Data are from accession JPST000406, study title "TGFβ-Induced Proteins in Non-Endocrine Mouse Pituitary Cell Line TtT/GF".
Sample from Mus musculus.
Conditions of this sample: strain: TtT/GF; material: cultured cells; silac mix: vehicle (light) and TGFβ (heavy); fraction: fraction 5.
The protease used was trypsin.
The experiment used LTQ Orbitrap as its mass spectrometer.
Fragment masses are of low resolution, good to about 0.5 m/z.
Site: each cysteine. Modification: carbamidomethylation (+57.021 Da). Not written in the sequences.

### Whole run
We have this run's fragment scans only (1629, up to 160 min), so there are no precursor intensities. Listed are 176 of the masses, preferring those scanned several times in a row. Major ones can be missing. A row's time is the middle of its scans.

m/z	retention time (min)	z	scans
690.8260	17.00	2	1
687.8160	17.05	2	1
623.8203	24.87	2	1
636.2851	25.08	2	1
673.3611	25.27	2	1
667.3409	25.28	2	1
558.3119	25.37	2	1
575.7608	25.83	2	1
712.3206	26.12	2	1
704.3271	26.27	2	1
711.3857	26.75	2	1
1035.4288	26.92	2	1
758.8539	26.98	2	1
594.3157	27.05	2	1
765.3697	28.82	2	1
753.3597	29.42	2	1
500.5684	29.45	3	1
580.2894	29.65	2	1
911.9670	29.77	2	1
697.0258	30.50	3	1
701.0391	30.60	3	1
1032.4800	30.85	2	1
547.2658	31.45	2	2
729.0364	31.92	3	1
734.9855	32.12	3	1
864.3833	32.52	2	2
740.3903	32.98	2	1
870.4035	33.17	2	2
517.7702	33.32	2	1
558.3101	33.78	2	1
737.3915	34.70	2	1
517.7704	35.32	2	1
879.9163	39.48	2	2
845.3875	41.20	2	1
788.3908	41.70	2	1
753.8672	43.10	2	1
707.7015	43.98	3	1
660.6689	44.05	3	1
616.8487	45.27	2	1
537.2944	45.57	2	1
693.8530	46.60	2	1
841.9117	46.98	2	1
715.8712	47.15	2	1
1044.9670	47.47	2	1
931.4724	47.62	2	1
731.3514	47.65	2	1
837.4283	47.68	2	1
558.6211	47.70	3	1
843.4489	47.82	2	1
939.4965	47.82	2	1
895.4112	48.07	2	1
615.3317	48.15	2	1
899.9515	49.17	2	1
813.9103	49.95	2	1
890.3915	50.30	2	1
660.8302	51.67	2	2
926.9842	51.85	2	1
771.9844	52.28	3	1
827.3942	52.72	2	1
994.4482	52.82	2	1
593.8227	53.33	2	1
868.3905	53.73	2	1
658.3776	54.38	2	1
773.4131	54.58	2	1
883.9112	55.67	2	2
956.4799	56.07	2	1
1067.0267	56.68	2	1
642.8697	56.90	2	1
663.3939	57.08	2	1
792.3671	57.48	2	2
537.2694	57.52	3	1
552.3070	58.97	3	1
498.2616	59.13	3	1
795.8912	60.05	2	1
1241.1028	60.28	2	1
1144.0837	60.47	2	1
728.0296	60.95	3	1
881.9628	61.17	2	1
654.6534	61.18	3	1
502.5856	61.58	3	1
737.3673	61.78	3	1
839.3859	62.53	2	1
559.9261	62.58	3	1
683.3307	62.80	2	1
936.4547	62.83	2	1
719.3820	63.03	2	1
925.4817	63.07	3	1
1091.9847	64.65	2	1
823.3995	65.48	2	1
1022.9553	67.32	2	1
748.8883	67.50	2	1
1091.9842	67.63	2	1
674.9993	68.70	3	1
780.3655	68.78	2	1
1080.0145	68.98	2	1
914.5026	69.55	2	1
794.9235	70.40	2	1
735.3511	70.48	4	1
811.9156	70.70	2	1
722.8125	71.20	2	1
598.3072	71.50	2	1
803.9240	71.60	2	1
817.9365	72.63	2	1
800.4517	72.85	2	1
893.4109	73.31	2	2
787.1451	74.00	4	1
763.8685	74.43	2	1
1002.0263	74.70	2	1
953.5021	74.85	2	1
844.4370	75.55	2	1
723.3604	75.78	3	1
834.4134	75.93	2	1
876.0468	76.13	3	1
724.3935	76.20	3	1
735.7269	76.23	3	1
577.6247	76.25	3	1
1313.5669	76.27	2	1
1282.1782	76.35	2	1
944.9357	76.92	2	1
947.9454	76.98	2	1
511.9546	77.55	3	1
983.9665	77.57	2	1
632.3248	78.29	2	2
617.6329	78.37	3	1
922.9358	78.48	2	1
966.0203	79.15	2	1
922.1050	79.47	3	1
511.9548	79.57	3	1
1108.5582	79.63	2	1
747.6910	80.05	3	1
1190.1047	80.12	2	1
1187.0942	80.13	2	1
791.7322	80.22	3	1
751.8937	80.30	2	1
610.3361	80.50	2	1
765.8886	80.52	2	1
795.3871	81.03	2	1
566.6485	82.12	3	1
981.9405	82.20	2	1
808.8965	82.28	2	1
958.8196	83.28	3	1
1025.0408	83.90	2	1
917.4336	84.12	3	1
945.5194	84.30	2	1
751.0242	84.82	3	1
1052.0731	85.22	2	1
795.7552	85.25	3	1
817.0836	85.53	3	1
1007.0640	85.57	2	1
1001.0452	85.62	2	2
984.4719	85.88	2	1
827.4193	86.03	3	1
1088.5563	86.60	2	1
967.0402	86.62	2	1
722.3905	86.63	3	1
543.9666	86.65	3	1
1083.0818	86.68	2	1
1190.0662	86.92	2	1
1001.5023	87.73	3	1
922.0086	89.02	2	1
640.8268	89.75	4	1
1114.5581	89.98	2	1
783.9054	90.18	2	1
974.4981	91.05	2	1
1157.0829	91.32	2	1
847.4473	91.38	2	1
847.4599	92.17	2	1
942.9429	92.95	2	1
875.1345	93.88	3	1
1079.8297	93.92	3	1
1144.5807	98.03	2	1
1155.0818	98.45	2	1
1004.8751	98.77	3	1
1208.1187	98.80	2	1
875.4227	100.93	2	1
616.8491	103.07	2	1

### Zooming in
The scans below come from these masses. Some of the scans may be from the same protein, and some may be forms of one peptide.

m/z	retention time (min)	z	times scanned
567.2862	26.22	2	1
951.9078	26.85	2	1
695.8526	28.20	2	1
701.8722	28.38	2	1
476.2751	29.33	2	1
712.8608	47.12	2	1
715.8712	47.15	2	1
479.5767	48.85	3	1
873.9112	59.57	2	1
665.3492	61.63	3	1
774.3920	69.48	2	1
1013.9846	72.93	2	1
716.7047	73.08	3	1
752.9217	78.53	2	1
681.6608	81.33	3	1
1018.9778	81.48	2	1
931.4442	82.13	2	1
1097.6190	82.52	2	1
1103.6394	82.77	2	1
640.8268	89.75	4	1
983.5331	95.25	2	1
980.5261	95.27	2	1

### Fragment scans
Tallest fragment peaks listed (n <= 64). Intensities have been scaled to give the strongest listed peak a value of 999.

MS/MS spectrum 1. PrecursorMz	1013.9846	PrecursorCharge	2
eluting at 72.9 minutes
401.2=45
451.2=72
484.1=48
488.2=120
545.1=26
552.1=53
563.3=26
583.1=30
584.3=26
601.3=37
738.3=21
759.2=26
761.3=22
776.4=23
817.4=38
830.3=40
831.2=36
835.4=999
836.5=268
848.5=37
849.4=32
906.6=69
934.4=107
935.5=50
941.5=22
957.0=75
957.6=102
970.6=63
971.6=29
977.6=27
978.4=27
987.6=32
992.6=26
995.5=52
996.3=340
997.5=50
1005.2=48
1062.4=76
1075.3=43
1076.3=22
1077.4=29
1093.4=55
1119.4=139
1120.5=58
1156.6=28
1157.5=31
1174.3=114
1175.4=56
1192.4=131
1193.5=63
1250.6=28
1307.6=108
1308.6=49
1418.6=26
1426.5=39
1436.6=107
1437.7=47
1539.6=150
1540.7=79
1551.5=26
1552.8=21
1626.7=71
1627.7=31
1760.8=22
Candidate: SQFLDEGMGGAVPHLSPER (prob. 0.99)
From: Metalloreductase STEAP2 (Steap2, Q8BWB6)
Assigned peaks: 401.2 is y3, 488.2 is y4, 601.3 is y5, 738.3 is y6, 835.4 is y7, 934.4 is y8, 1062.4 is y10, 1119.4 is y11, 1250.6 is y12, 1307.6 is y13, 1436.6 is y14, 1551.5 is y15, 776.4 is y15²⁺, 1093.4 is b11, 1192.4 is b12, 1426.5 is b14, 1539.6 is b15, 1626.7 is b16, 817.4 is y7-H2O, 1418.6 is y14-H2O, 759.2 is b7-H2O, 1075.3 is b11-H2O, 1174.3 is b12-H2O, 563.3 is a5, 836.5 is y7 isotope, 935.5 is y8 isotope, 1120.5 is y11 isotope, 1193.5 is b12 isotope, 1308.6 is y13 isotope, 1437.7 is y14 isotope, 1540.7 is b15 isotope, 1627.7 is b16 isotope

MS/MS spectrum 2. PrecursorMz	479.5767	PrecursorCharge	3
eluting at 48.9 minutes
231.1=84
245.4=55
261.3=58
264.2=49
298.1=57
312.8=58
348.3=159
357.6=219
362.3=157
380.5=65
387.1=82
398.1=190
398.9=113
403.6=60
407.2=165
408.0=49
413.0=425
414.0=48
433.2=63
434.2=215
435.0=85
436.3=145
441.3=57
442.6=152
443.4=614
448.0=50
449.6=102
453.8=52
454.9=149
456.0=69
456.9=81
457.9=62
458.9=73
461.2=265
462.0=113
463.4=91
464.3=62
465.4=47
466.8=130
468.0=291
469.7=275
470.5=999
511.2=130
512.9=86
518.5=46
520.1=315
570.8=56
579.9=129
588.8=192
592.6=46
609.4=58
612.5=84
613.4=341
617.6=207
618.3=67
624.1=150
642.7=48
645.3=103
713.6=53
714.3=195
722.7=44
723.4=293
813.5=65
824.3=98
Candidate: FLHPEVTEAMEK(+6.02) (prob. 0.99)
From: Ubiquitin-like protein 4A (Ubl4a, P21126)
Assigned peaks: 613.4 is y5, 714.3 is y6, 357.6 is y6²⁺, 813.5 is y7, 407.2 is y7²⁺, 520.1 is y9²⁺, 588.8 is y10²⁺, 645.3 is y11²⁺, 398.1 is b3, 624.1 is b5, 723.4 is b6, 362.3 is b6²⁺, 824.3 is b7, 512.9 is b9²⁺, 642.7 is b11²⁺, 413.0 is y3 or b7²⁺

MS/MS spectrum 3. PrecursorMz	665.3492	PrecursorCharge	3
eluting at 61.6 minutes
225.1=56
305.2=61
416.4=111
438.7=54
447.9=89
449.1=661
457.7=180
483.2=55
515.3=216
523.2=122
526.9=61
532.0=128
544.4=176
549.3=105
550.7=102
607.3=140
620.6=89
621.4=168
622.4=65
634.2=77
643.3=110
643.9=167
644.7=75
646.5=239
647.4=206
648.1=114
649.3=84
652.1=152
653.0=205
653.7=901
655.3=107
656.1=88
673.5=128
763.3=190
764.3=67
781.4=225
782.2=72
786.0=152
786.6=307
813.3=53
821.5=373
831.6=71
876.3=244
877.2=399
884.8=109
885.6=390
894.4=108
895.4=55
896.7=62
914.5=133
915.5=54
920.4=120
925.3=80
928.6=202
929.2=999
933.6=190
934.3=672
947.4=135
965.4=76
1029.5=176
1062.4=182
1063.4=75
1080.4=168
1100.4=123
Candidate: HSQAVEELADQLEQTK(+6.02)R(+6.02) (prob. 0.99)
From: Myosin-9 (Myh9, Q8VDD5)
Assigned peaks: 416.4 is y3, 544.4 is y4, 673.5 is y5, 786.6 is y6, 914.5 is y7, 1029.5 is y8, 515.3 is y8²⁺, 550.7 is y9²⁺, 607.3 is y10²⁺, 786.0 is y13²⁺, 821.5 is y14²⁺, 885.6 is y15²⁺, 929.2 is y16²⁺, 225.1 is b2, 523.2 is b5, 781.4 is b7, 894.4 is b8, 447.9 is b8²⁺, 965.4 is b9, 483.2 is b9²⁺, 1080.4 is b10, 896.7 is y7-H2O, 763.3 is b7-H2O, 438.7 is b8-H2O²⁺, 532.0 is b10-H2O²⁺, 831.6 is b15-H2O²⁺, 782.2 is b7 isotope, 895.4 is b8 isotope, 915.5 is y7 isotope

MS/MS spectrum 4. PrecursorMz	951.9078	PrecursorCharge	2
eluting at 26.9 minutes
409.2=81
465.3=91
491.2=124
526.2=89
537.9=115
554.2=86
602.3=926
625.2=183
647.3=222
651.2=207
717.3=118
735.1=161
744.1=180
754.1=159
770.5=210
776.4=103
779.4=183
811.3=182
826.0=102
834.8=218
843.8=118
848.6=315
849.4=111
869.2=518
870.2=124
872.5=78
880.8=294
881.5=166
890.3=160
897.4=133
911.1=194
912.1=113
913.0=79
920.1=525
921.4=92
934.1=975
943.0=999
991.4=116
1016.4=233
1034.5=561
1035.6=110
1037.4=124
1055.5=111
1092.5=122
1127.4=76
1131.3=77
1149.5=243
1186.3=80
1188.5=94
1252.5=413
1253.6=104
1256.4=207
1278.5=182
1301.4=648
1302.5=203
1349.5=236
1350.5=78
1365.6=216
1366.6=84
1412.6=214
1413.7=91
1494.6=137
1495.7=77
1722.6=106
Candidate: SEEAHAEDSVMDHHFR(+6.02) (prob. 0.99)
From: SERPINE1 mRNA-binding protein 1 (Serbp1, Q9CY58)
Assigned peaks: 465.3 is y3, 602.3 is y4, 717.3 is y5, 848.6 is y6, 1034.5 is y8, 1149.5 is y9, 1278.5 is y10, 1349.5 is y11, 744.1 is y12²⁺, 843.8 is y14²⁺, 554.2 is b5, 625.2 is b6, 754.1 is b7, 869.2 is b8, 1055.5 is b10, 1186.3 is b11, 1301.4 is b12, 651.2 is b12²⁺, 1722.6 is b15, 1016.4 is y8-H2O, 1131.3 is y9-H2O, 770.5 is y13-H2O²⁺, 1037.4 is b10-H2O, 526.2 is a5, 779.4 is y13²⁺ or b14-H2O²⁺, 943.0 is parent-H2O²⁺, 849.4 is y6 isotope, 870.2 is b8 isotope, 1035.6 is y8 isotope, 1302.5 is b12 isotope, 1350.5 is y11 isotope

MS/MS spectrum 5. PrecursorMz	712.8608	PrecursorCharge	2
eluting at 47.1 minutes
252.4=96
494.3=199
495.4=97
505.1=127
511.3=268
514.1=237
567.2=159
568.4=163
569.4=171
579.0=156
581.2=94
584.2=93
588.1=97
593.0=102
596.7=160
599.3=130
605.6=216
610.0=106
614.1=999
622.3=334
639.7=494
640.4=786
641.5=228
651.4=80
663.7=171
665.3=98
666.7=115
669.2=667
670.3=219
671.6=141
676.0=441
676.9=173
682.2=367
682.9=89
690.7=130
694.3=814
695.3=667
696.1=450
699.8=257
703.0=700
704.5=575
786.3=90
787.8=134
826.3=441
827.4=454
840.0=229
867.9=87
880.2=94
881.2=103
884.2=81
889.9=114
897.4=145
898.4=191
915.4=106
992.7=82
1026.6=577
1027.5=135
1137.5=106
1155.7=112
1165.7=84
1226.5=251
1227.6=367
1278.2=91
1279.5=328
Candidate: VVAEEAWENHLK (prob. 0.99)
From: Ubiquitin carboxyl-terminal hydrolase 15 (Usp15, Q8R5H1)
Assigned peaks: 511.3 is y4, 640.4 is y5, 826.3 is y6, 897.4 is y7, 1026.6 is y8, 1226.5 is y10, 614.1 is y10²⁺, 599.3 is b6, 1165.7 is b10, 494.3 is y4-NH3, 622.3 is y5-H2O, 1137.5 is y9-H2O or a10, 641.5 is y5 isotope, 1027.5 is y8 isotope

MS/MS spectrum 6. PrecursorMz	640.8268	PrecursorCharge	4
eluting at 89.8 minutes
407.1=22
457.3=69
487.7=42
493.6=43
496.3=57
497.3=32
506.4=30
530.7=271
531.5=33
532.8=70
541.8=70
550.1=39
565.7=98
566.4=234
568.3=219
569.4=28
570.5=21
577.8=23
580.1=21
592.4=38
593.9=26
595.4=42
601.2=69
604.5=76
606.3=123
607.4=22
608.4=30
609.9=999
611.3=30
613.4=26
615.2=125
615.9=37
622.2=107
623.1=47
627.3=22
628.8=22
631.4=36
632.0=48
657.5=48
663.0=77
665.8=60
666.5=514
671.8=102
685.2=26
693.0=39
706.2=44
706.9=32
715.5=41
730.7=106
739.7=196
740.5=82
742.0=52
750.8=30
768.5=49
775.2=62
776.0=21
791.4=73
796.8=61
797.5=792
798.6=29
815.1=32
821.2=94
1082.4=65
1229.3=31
Candidate: VASILHDDCAFLSAFGDLSK(+6.02)PER(+6.02) (prob. 0.99)
From: Endoplasmic reticulum resident protein 44 (Erp44, Q9D1Q6)
Assigned peaks: 530.7 is y9²⁺, 566.4 is y10²⁺, 609.9 is y11²⁺, 666.5 is y12²⁺, 739.7 is y13²⁺, 797.5 is y21³⁺, 821.2 is y22³⁺, 1082.4 is b10, 615.2 is b11²⁺, 671.8 is b12²⁺, 715.5 is b13²⁺, 606.3 is b11-H2O²⁺, 730.7 is y19³⁺ or y13-H2O²⁺

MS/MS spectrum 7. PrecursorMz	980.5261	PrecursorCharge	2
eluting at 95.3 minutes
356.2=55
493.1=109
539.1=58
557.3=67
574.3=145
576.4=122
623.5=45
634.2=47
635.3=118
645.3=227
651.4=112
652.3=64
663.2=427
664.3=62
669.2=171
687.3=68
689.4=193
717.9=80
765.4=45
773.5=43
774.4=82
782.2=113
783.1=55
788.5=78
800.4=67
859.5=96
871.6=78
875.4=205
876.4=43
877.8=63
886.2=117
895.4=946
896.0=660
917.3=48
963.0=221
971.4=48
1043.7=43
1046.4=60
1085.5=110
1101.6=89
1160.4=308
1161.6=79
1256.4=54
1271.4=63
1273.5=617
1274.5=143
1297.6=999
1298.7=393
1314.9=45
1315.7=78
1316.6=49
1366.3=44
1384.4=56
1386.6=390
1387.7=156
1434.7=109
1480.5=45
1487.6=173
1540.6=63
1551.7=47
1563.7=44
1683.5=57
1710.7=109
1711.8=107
Candidate: SLSNATIINEEVLNAMLK (prob. 0.99)
From: Signal recognition particle subunit SRP54 (Srp54, P14576)
Assigned peaks: 576.4 is y5, 689.4 is y6, 788.5 is y7, 917.3 is y8, 1046.4 is y9, 1160.4 is y10, 1273.5 is y11, 1386.6 is y12, 1487.6 is y13, 574.3 is b6, 687.3 is b7, 800.4 is b8, 1043.7 is b10, 1271.4 is b12, 1540.6 is y14-H2O, 557.3 is b6-NH3, 669.2 is b7-H2O, 782.2 is b8-H2O, 1480.5 is b14-H2O, 1551.7 is b15-H2O, 971.4 is parent-H2O²⁺, 783.1 is b8-H2O isotope, 1274.5 is y11 isotope, 1387.7 is y12 isotope

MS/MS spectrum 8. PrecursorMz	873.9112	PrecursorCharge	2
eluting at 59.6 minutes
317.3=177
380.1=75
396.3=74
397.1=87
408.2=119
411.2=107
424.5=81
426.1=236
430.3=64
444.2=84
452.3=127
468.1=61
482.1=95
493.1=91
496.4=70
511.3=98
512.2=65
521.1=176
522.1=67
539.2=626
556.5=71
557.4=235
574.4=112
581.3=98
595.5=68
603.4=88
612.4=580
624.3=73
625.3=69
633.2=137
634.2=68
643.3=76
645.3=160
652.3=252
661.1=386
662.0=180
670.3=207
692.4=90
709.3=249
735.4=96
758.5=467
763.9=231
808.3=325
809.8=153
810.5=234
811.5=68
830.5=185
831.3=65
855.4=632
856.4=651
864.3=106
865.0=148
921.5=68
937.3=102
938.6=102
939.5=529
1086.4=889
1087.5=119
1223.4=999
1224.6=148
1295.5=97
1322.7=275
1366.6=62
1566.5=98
Candidate: GYGFVHFETQEAAER(+6.02) (prob. 0.99)
From: Polyadenylate-binding protein 1 (Pabpc1, P29341)
Assigned peaks: 452.3 is y4, 581.3 is y5, 709.3 is y6, 810.5 is y7, 939.5 is y8, 1086.4 is y9, 1223.4 is y10, 612.4 is y10²⁺, 1322.7 is y11, 735.4 is y12²⁺, 763.9 is y13²⁺, 661.1 is b6, 808.3 is b7, 937.3 is b8, 1295.5 is b11, 1366.6 is b12, 1566.5 is b14, 921.5 is y8-H2O, 603.4 is y10-H2O²⁺, 643.3 is b6-H2O, 397.1 is a4, 496.4 is a5, 633.2 is a6, 865.0 is parent-H2O²⁺, 662.0 is b6 isotope, 811.5 is y7 isotope, 1087.5 is y9 isotope, 1224.6 is y10 isotope

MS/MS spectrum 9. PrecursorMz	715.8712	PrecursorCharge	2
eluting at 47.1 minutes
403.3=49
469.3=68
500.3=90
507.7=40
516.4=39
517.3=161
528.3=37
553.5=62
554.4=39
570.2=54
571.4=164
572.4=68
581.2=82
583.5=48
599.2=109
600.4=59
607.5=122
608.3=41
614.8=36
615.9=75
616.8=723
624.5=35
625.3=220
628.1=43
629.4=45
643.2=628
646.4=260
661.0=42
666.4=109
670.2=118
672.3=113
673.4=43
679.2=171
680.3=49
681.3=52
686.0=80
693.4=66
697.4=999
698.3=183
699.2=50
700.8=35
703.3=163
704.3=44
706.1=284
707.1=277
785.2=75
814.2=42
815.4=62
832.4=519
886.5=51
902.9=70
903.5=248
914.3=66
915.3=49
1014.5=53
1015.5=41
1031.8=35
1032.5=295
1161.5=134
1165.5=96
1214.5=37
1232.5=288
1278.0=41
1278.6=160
Relative to scan 5, this peptide measures about 6.02 Da heavier. Recurring here: scan 5's b6 and b10. Shifted by that mass: that scan's y4 to 517.3, y5 to 646.4, y6 to 832.4, y7 to 903.5, y8 to 1032.5.
Candidate: VVAEEAWENHLK(+6.02) (prob. 0.99)
From: Ubiquitin carboxyl-terminal hydrolase 15 (Usp15, Q8R5H1)
Assigned peaks: 403.3 is y3, 517.3 is y4, 646.4 is y5, 832.4 is y6, 903.5 is y7, 1032.5 is y8, 1161.5 is y9, 1232.5 is y10, 616.8 is y10²⁺, 666.4 is y11²⁺, 528.3 is b5, 599.2 is b6, 785.2 is b7, 914.3 is b8, 1165.5 is b10, 1278.6 is b11, 629.4 is y5-NH3, 815.4 is y6-NH3, 1014.5 is y8-H2O, 1214.5 is y10-H2O, 500.3 is a5 or y4-NH3, 581.2 is y9²⁺ or b6-H2O, 915.3 is b8 isotope

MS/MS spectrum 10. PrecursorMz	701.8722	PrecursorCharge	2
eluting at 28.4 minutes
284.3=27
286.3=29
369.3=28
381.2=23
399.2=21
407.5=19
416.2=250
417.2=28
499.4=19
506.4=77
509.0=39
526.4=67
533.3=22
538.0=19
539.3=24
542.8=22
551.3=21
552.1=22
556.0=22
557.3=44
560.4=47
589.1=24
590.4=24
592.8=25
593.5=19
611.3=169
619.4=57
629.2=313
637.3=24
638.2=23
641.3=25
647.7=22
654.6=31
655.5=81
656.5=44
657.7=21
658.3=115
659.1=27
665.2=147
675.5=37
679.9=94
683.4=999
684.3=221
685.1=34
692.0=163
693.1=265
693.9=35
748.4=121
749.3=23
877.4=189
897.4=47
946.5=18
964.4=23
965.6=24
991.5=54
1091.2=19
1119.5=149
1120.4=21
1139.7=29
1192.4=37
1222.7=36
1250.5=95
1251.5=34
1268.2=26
Candidate: TR(+6.02)LELEENQMK(+6.02) (prob. 0.99)
From: ATP-binding cassette sub-family F member 2 (Abcf2, Q99LE6)
Assigned peaks: 284.3 is y2, 526.4 is y4, 655.5 is y5, 897.4 is y7, 506.4 is b4, 619.4 is b5, 748.4 is b6, 877.4 is b7, 991.5 is b8, 1119.5 is b9, 1250.5 is b10, 637.3 is y5-H2O, 693.1 is parent-H2O²⁺, 656.5 is y5 isotope, 749.3 is b6 isotope, 1120.4 is b9 isotope, 1251.5 is b10 isotope

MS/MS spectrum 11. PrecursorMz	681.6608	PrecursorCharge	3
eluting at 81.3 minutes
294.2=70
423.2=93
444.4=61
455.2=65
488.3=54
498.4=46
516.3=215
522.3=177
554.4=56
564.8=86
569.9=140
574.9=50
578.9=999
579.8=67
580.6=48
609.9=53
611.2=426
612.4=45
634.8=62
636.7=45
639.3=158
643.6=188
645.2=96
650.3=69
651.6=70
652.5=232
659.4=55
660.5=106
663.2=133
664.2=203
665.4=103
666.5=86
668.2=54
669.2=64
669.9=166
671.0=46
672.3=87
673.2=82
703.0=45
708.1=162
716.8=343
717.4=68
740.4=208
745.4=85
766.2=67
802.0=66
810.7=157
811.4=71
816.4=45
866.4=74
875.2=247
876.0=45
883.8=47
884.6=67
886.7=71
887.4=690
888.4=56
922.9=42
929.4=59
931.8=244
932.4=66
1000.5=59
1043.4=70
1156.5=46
Candidate: NHQSVAEYNIFEGMELR(+6.02) (prob. 0.99)
From: Dihydropyrimidinase-related protein 3 (Dpysl3, Q62188)
Assigned peaks: 294.2 is y2, 423.2 is y3, 554.4 is y4, 611.2 is y5, 740.4 is y6, 887.4 is y7, 1000.5 is y8, 639.3 is y10²⁺, 766.2 is b7, 929.4 is b8, 1043.4 is b9, 522.3 is b9²⁺, 1156.5 is b10, 578.9 is b10²⁺, 652.5 is b11²⁺, 716.8 is b12²⁺, 745.4 is b13²⁺, 810.7 is b14²⁺, 875.2 is b15²⁺, 931.8 is b16²⁺, 569.9 is b10-H2O²⁺, 612.4 is y5 isotope, 888.4 is y7 isotope

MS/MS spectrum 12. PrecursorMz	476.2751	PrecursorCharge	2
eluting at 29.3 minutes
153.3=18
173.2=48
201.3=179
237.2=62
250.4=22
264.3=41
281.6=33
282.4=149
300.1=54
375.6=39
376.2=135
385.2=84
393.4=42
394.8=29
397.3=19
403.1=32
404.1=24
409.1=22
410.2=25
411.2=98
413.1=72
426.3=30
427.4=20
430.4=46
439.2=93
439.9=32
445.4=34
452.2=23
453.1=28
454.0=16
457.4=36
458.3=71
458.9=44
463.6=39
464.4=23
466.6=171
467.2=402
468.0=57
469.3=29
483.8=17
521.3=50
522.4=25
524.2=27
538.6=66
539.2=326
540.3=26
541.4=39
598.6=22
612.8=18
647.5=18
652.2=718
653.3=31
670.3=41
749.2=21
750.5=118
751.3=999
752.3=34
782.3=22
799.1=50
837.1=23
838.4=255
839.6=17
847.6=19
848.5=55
Candidate: LSVLQEEK(+6.02) (prob. 0.90); else ISVLQEEK(+6.02) (prob. 0.10)
Leucine and isoleucine cannot be told apart here.
From: KN motif and ankyrin repeat domain-containing protein 2 (Kank2, Q8BX02) (or a close relative)
Assigned peaks for the first candidate: 411.2 is y3, 539.2 is y4, 652.2 is y5, 751.3 is y6, 376.2 is y6²⁺, 838.4 is y7, 201.3 is b2, 300.1 is b3, 413.1 is b4, 541.4 is b5, 670.3 is b6, 524.2 is b5-NH3, 782.3 is b7-NH3, 173.2 is a2, 385.2 is a4, 282.4 is y2 or b3-H2O, 467.2 is parent-H2O²⁺, 540.3 is y4 isotope, 752.3 is y6 isotope

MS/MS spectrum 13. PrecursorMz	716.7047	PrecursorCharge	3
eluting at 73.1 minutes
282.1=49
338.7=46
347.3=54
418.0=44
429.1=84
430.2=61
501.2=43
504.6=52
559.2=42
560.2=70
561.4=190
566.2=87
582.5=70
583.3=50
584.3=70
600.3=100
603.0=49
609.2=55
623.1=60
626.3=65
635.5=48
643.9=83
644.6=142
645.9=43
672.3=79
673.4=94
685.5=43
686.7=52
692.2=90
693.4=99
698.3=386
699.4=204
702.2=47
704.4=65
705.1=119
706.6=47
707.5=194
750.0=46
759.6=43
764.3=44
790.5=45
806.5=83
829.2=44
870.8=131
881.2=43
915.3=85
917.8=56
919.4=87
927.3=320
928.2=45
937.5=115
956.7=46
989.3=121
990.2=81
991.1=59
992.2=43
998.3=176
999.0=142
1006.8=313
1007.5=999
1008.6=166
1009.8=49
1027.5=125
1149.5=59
Candidate: K(+6.02)CLELFTELAEDK(+6.02)ENYK(+6.02) (prob. 0.99)
From: Heat shock protein HSP 90-alpha (Hsp90aa1, P07901)
Assigned peaks: 559.2 is y4, 693.4 is y5, 347.3 is y5²⁺, 937.5 is y7, 561.4 is y9²⁺, 750.0 is y12²⁺, 806.5 is y13²⁺, 870.8 is y14²⁺, 927.3 is y15²⁺, 1007.5 is y16²⁺, 1027.5 is b8, 790.5 is y6-H2O, 919.4 is y7-H2O

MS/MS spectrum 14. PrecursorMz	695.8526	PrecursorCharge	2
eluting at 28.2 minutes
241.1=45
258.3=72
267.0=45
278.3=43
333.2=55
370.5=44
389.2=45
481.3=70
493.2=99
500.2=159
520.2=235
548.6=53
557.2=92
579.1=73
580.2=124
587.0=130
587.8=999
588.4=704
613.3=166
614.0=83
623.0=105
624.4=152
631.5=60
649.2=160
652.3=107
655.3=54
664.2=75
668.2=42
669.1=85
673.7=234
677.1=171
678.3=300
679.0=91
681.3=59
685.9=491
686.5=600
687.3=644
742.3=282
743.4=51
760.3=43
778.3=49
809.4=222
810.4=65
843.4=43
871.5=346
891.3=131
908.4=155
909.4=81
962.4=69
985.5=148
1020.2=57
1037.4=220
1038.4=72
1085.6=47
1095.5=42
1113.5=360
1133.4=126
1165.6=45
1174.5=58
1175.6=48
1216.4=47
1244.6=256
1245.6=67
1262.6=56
Candidate: TRLELEENQMK (prob. 0.99)
From: ATP-binding cassette sub-family F member 2 (Abcf2, Q99LE6)
Assigned peaks: 520.2 is y4, 649.2 is y5, 778.3 is y6, 891.3 is y7, 1133.4 is y9, 500.2 is b4, 613.3 is b5, 742.3 is b6, 871.5 is b7, 985.5 is b8, 493.2 is b8²⁺, 1113.5 is b9, 557.2 is b9²⁺, 1244.6 is b10, 760.3 is y6-H2O, 241.1 is b2-NH3, 1095.5 is b9-H2O, 843.4 is a7, 1085.6 is a9, 687.3 is parent-H2O²⁺, 743.4 is b6 isotope, 1245.6 is b10 isotope

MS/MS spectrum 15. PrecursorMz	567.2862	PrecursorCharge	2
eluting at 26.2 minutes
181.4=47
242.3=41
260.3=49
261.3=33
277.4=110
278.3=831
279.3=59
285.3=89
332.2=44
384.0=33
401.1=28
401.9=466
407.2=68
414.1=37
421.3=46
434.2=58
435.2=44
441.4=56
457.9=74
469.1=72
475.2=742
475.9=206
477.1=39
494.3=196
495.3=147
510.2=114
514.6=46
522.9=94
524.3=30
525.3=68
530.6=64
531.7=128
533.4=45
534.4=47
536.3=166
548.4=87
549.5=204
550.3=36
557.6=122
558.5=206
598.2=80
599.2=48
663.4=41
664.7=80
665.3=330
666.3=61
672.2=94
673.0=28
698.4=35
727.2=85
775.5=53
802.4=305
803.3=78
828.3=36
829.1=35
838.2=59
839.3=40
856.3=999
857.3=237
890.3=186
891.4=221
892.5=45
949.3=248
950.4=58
Candidate: AIFHEEEPR(+6.02) (prob. 0.99)
From: AP-3 complex subunit delta-1 (Ap3d1, O54774)
Assigned peaks: 278.3 is y2, 407.2 is y3, 536.3 is y4, 665.3 is y5, 802.4 is y6, 401.9 is y6²⁺, 949.3 is y7, 475.2 is y7²⁺, 531.7 is y8²⁺, 332.2 is b3, 469.1 is b4, 598.2 is b5, 727.2 is b6, 856.3 is b7, 522.9 is y8-H2O²⁺, 838.2 is b7-H2O, 558.5 is parent-H2O²⁺, 666.3 is y5 isotope, 803.3 is y6 isotope, 839.3 is b7-H2O isotope, 857.3 is b7 isotope, 950.4 is y7 isotope

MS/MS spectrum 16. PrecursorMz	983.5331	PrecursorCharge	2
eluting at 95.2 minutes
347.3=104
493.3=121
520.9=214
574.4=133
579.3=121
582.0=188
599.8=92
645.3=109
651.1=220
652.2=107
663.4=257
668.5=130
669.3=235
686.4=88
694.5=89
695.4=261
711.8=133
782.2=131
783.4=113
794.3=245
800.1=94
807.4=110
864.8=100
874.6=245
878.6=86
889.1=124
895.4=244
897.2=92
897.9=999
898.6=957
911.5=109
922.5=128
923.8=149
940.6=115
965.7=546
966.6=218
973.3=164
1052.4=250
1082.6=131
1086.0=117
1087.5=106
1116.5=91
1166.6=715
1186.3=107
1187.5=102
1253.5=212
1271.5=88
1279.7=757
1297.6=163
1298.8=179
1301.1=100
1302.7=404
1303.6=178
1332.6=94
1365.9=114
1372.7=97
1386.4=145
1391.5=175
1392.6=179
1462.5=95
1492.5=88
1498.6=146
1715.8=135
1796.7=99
Compared with scan 7, this peptide measures about 6.01 Da heavier. The peaks in common include that scan's b6, b8 and b12. Moved by the same mass: scan 7's y5 to 582.0, y6 to 695.4, y7 to 794.3, y9 to 1052.4, y10 to 1166.6.
Candidate: SLSNATIINEEVLNAMLK(+6.02) (prob. 0.99)
From: Signal recognition particle subunit SRP54 (Srp54, P14576)
Assigned peaks: 582.0 is y5, 695.4 is y6, 794.3 is y7, 1052.4 is y9, 1166.6 is y10, 1279.7 is y11, 1392.6 is y12, 574.4 is b6, 800.1 is b8, 1271.5 is b12, 1498.6 is b14, 669.3 is b7-H2O, 782.2 is b8-H2O, 1253.5 is b12-H2O

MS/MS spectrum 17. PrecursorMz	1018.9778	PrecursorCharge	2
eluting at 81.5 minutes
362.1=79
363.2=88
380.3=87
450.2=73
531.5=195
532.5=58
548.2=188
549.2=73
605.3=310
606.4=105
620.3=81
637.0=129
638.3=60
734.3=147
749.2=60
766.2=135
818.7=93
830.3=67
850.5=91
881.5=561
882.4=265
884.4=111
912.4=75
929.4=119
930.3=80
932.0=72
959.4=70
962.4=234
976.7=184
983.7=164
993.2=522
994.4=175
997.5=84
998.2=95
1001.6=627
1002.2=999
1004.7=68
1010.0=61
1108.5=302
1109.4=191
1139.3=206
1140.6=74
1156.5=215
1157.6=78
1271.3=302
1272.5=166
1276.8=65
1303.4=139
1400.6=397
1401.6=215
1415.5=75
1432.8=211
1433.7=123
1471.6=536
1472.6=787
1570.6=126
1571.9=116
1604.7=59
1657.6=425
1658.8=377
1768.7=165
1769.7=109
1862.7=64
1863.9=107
Compared with scan 11, the neutral mass is about 6.02 Da lighter. The peaks in common include that scan's b7, b8, b10 and b16²⁺. Shifted by that mass: that scan's y5 to 605.3, y6 to 734.3, y7 to 881.5.
Candidate: NHQSVAEYNIFEGMELR (prob. 0.99)
From: Dihydropyrimidinase-related protein 3 (Dpysl3, Q62188)
Assigned peaks: 605.3 is y5, 734.3 is y6, 881.5 is y7, 1108.5 is y9, 1271.3 is y10, 1400.6 is y11, 1471.6 is y12, 1570.6 is y13, 1657.6 is y14, 962.4 is y16²⁺, 380.3 is b3, 637.0 is b6, 766.2 is b7, 929.4 is b8, 1156.5 is b10, 1303.4 is b11, 1432.8 is b12, 1862.7 is b16, 932.0 is b16²⁺, 1768.7 is y15-NH3, 884.4 is y15-H2O²⁺, 362.1 is b3-H2O, 363.2 is b3-NH3, 450.2 is b4-NH3, 620.3 is b6-NH3, 749.2 is b7-NH3, 912.4 is b8-NH3, 1139.3 is b10-NH3, 1415.5 is b12-NH3, 1472.6 is b13-NH3, 548.2 is y4 or b5-H2O, 1010.0 is parent-H2O²⁺, 606.4 is y5 isotope, 882.4 is y7 isotope, 930.3 is b8 isotope, 1109.4 is y9 isotope, 1157.6 is b10 isotope, 1272.5 is y10 isotope, 1401.6 is y11 isotope, 1433.7 is b12 isotope, 1658.8 is y14 isotope, 1769.7 is y15-NH3 isotope

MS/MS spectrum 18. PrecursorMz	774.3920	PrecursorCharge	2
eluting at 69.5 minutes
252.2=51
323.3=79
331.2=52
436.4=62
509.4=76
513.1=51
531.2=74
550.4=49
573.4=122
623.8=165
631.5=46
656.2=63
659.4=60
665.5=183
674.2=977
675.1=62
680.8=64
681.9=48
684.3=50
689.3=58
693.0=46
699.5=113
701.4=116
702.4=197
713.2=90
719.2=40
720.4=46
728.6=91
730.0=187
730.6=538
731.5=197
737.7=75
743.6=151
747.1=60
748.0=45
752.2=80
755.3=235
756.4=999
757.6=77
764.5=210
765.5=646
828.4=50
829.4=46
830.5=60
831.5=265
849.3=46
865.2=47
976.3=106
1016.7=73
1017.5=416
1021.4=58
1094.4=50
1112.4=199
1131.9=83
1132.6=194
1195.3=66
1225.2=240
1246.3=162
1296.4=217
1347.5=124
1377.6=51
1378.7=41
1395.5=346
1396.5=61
Candidate: SLTNDWEEHLAVK(+6.02) (prob. 0.99)
From: Heat shock protein HSP 90-alpha (Hsp90aa1, P07901)
Assigned peaks: 252.2 is y2, 323.3 is y3, 436.4 is y4, 573.4 is y5, 702.4 is y6, 831.5 is y7, 1017.5 is y8, 509.4 is y8²⁺, 1132.6 is y9, 1246.3 is y10, 623.8 is y10²⁺, 1347.5 is y11, 674.2 is y11²⁺, 730.6 is y12²⁺, 531.2 is b5, 1112.4 is b9, 1225.2 is b10, 1296.4 is b11, 1395.5 is b12, 684.3 is y6-H2O, 665.5 is y11-H2O²⁺, 513.1 is b5-H2O, 828.4 is b7-H2O, 1094.4 is b9-H2O, 1377.6 is b12-H2O, 765.5 is parent-H2O²⁺, 1378.7 is b12-H2O isotope, 1396.5 is b12 isotope

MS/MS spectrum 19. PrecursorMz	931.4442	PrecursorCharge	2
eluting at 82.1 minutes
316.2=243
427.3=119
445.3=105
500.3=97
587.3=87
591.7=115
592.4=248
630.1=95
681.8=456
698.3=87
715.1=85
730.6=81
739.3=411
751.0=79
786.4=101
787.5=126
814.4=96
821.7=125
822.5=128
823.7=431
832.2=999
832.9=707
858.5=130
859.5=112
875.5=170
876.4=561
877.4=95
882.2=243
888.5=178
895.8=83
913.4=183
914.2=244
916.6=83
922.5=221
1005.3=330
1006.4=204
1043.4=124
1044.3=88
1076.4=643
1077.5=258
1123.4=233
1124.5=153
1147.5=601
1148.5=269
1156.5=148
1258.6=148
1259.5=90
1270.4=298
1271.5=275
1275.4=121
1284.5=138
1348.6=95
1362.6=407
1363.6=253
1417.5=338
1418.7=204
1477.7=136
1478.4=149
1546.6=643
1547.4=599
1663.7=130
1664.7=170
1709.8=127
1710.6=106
Candidate: VVWDSQAAEHFFEYK(+6.02) (prob. 0.99)
From: Chitinase domain-containing protein 1 (Chid1, Q922Q9)
Assigned peaks: 316.2 is y2, 445.3 is y3, 739.3 is y5, 876.4 is y6, 1005.3 is y7, 1076.4 is y8, 1147.5 is y9, 1275.4 is y10, 1362.6 is y11, 681.8 is y11²⁺, 1477.7 is y12, 1663.7 is y13, 832.2 is y13²⁺, 587.3 is b5, 715.1 is b6, 786.4 is b7, 1123.4 is b10, 1270.4 is b11, 1417.5 is b12, 1546.6 is b13, 1709.8 is b14, 698.3 is b6-NH3, 922.5 is parent-H2O²⁺, 877.4 is y6 isotope, 1006.4 is y7 isotope, 1077.5 is y8 isotope, 1124.5 is b10 isotope, 1148.5 is y9 isotope, 1271.5 is b11 isotope, 1363.6 is y11 isotope, 1418.7 is b12 isotope, 1547.4 is b13 isotope, 1710.6 is b14 isotope

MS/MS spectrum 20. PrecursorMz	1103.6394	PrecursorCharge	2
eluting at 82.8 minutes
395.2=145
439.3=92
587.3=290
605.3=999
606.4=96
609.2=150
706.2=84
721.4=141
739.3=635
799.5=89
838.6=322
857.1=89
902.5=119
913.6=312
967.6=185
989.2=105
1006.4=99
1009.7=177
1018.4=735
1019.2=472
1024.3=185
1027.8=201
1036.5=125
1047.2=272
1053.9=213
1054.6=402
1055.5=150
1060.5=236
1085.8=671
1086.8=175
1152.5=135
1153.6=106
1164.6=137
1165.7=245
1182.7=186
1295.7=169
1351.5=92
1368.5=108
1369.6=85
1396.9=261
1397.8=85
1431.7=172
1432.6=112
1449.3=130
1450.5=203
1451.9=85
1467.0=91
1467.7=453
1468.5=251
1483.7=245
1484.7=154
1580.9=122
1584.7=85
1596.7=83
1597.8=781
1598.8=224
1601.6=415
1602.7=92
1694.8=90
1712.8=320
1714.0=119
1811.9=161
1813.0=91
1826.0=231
Candidate: IGPILDNSTLQSEVK(+6.02)PILEK(+6.02) (prob. 0.99)
From: Serine/threonine-protein phosphatase 2A 65 kDa regulatory subunit A alpha isoform (Ppp2r1a, Q76MZ3)
Assigned peaks: 395.2 is y3, 605.3 is y5, 739.3 is y6, 838.6 is y7, 967.6 is y8, 1054.6 is y9, 1182.7 is y10, 1295.7 is y11, 1396.9 is y12, 1483.7 is y13, 1597.8 is y14, 799.5 is y14²⁺, 1712.8 is y15, 857.1 is y15²⁺, 1826.0 is y16, 913.6 is y16²⁺, 1018.4 is y18²⁺, 1047.2 is y19²⁺, 609.2 is b6, 1024.3 is b10, 1152.5 is b11, 1368.5 is b13, 1467.7 is b14, 1601.6 is b15, 1811.9 is b17, 587.3 is y5-H2O, 721.4 is y6-H2O, 1036.5 is y9-H2O, 1164.6 is y10-H2O, 1165.7 is y10-NH3, 1580.9 is y14-NH3, 706.2 is b7-NH3, 1006.4 is b10-H2O, 1351.5 is b13-NH3, 1450.5 is b14-NH3, 1584.7 is b15-NH3, 606.4 is y5 isotope, 1055.5 is y9 isotope, 1153.6 is b11 isotope, 1369.6 is b13 isotope, 1397.8 is y12 isotope, 1468.5 is b14 isotope, 1484.7 is y13 isotope, 1598.8 is y14 isotope, 1602.7 is b15 isotope, 1714.0 is y15 isotope, 1813.0 is b17 isotope

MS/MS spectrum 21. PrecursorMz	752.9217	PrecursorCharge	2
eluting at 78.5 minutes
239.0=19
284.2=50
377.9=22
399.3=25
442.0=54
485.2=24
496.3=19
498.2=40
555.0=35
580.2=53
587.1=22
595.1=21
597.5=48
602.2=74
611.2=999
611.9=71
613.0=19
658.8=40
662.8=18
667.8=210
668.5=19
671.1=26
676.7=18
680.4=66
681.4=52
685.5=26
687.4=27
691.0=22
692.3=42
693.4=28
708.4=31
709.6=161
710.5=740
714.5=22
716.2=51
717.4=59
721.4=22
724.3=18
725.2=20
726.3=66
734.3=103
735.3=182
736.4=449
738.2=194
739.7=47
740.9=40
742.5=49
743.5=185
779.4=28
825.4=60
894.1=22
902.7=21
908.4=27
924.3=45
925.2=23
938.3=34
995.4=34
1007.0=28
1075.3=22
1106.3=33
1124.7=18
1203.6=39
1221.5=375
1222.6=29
Candidate: AVIPEAVVEVVDHK (prob. 0.99)
From: Protein arginine N-methyltransferase 3 (Prmt3, Q922H1)
Assigned peaks: 399.3 is y3, 498.2 is y4, 597.5 is y5, 726.3 is y6, 825.4 is y7, 924.3 is y8, 995.4 is y9, 1221.5 is y11, 611.2 is y11²⁺, 667.8 is y12²⁺, 717.4 is y13²⁺, 680.4 is b7, 779.4 is b8, 908.4 is b9, 580.2 is y5-NH3, 743.5 is parent-H2O²⁺, 925.2 is y8 isotope, 1222.6 is y11 isotope

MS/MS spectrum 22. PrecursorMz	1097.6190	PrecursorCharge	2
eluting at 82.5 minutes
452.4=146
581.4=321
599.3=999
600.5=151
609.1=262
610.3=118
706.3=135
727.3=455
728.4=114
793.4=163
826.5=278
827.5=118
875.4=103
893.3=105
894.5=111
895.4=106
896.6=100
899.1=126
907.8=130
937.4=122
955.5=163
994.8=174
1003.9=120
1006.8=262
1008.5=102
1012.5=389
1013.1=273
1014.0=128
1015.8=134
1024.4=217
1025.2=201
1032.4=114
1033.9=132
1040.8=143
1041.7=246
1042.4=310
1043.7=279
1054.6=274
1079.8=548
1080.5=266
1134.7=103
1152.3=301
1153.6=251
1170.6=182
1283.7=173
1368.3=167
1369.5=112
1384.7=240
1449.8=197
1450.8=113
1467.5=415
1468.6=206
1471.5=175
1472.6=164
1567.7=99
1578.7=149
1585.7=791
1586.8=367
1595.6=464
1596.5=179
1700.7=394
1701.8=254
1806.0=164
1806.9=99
Relative to scan 20, the neutral mass is about 12.04 Da lighter. The peaks in common include that scan's b6, b11, b13 and b14. Moved by the same mass: that scan's y6 to 727.3, y7 to 826.5, y8 to 955.5, y9 to 1042.4, y10 to 1170.6.
Candidate: IGPILDNSTLQSEVKPILEK (prob. 0.99)
From: Serine/threonine-protein phosphatase 2A 65 kDa regulatory subunit A alpha isoform (Ppp2r1a, Q76MZ3)
Assigned peaks: 599.3 is y5, 727.3 is y6, 826.5 is y7, 955.5 is y8, 1042.4 is y9, 1170.6 is y10, 1283.7 is y11, 1384.7 is y12, 1471.5 is y13, 1585.7 is y14, 1700.7 is y15, 1012.5 is y18²⁺, 1040.8 is y19²⁺, 609.1 is b6, 1152.3 is b11, 1368.3 is b13, 1467.5 is b14, 1595.6 is b15, 1806.0 is b17, 937.4 is y8-H2O, 706.3 is b7-NH3, 893.3 is b9-H2O, 1578.7 is b15-NH3, 793.4 is y14²⁺ or b8-NH3, 894.5 is b9-NH3 or b17-H2O²⁺, 1567.7 is y14-H2O or a15, 600.5 is y5 isotope, 728.4 is y6 isotope, 827.5 is y7 isotope, 1369.5 is b13 isotope, 1468.6 is b14 isotope, 1472.6 is y13 isotope, 1586.8 is y14 isotope, 1596.5 is b15 isotope, 1701.8 is y15 isotope, 1806.9 is b17 isotope

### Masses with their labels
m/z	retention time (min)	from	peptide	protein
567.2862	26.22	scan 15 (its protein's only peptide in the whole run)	AIFHEEEPR(+6.02)	Ap3d1 (rests on one peptide)
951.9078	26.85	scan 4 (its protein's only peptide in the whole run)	SEEAHAEDSVMDHHFR(+6.02)	Serbp1 (rests on one peptide)
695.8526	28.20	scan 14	TRLELEENQMK	Abcf2
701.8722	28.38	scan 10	TR(+6.02)LELEENQMK(+6.02)	Abcf2
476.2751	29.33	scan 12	LSVLQEEK(+6.02)	Kank2 (or a close relative)
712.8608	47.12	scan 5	VVAEEAWENHLK	Usp15
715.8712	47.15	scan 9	VVAEEAWENHLK(+6.02)	Usp15
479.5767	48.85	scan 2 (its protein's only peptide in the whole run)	FLHPEVTEAMEK(+6.02)	Ubl4a (rests on one peptide)
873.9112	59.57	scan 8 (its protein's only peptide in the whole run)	GYGFVHFETQEAAER(+6.02)	Pabpc1 (rests on one peptide)
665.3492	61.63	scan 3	HSQAVEELADQLEQTK(+6.02)R(+6.02)	Myh9
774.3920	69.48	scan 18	SLTNDWEEHLAVK(+6.02)	Hsp90aa1
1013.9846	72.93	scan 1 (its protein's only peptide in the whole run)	SQFLDEGMGGAVPHLSPER	Steap2 (rests on one peptide)
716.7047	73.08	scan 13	K(+6.02)CLELFTELAEDK(+6.02)ENYK(+6.02)	Hsp90aa1
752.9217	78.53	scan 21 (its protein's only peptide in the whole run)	AVIPEAVVEVVDHK	Prmt3 (rests on one peptide)
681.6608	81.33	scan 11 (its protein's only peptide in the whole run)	NHQSVAEYNIFEGMELR(+6.02)	Dpysl3 (rests on one peptide)
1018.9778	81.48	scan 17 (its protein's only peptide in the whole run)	NHQSVAEYNIFEGMELR	Dpysl3 (rests on one peptide)
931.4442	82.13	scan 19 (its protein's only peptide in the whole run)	VVWDSQAAEHFFEYK(+6.02)	Chid1 (rests on one peptide)
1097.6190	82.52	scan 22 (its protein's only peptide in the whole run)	IGPILDNSTLQSEVKPILEK	Ppp2r1a (rests on one peptide)
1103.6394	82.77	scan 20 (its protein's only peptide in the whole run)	IGPILDNSTLQSEVK(+6.02)PILEK(+6.02)	Ppp2r1a (rests on one peptide)
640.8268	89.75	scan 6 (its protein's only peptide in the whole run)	VASILHDDCAFLSAFGDLSK(+6.02)PER(+6.02)	Erp44 (rests on one peptide)
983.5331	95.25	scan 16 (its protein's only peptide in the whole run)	SLSNATIINEEVLNAMLK(+6.02)	Srp54 (rests on one peptide)
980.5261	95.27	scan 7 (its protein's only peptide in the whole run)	SLSNATIINEEVLNAMLK	Srp54 (rests on one peptide)

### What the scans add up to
- Scans 13 and 18: 2 peptides of Heat shock protein HSP 90-alpha (Hsp90aa1, P07901). These scans cover residues 316-328 and 420-436 of its 733 residues.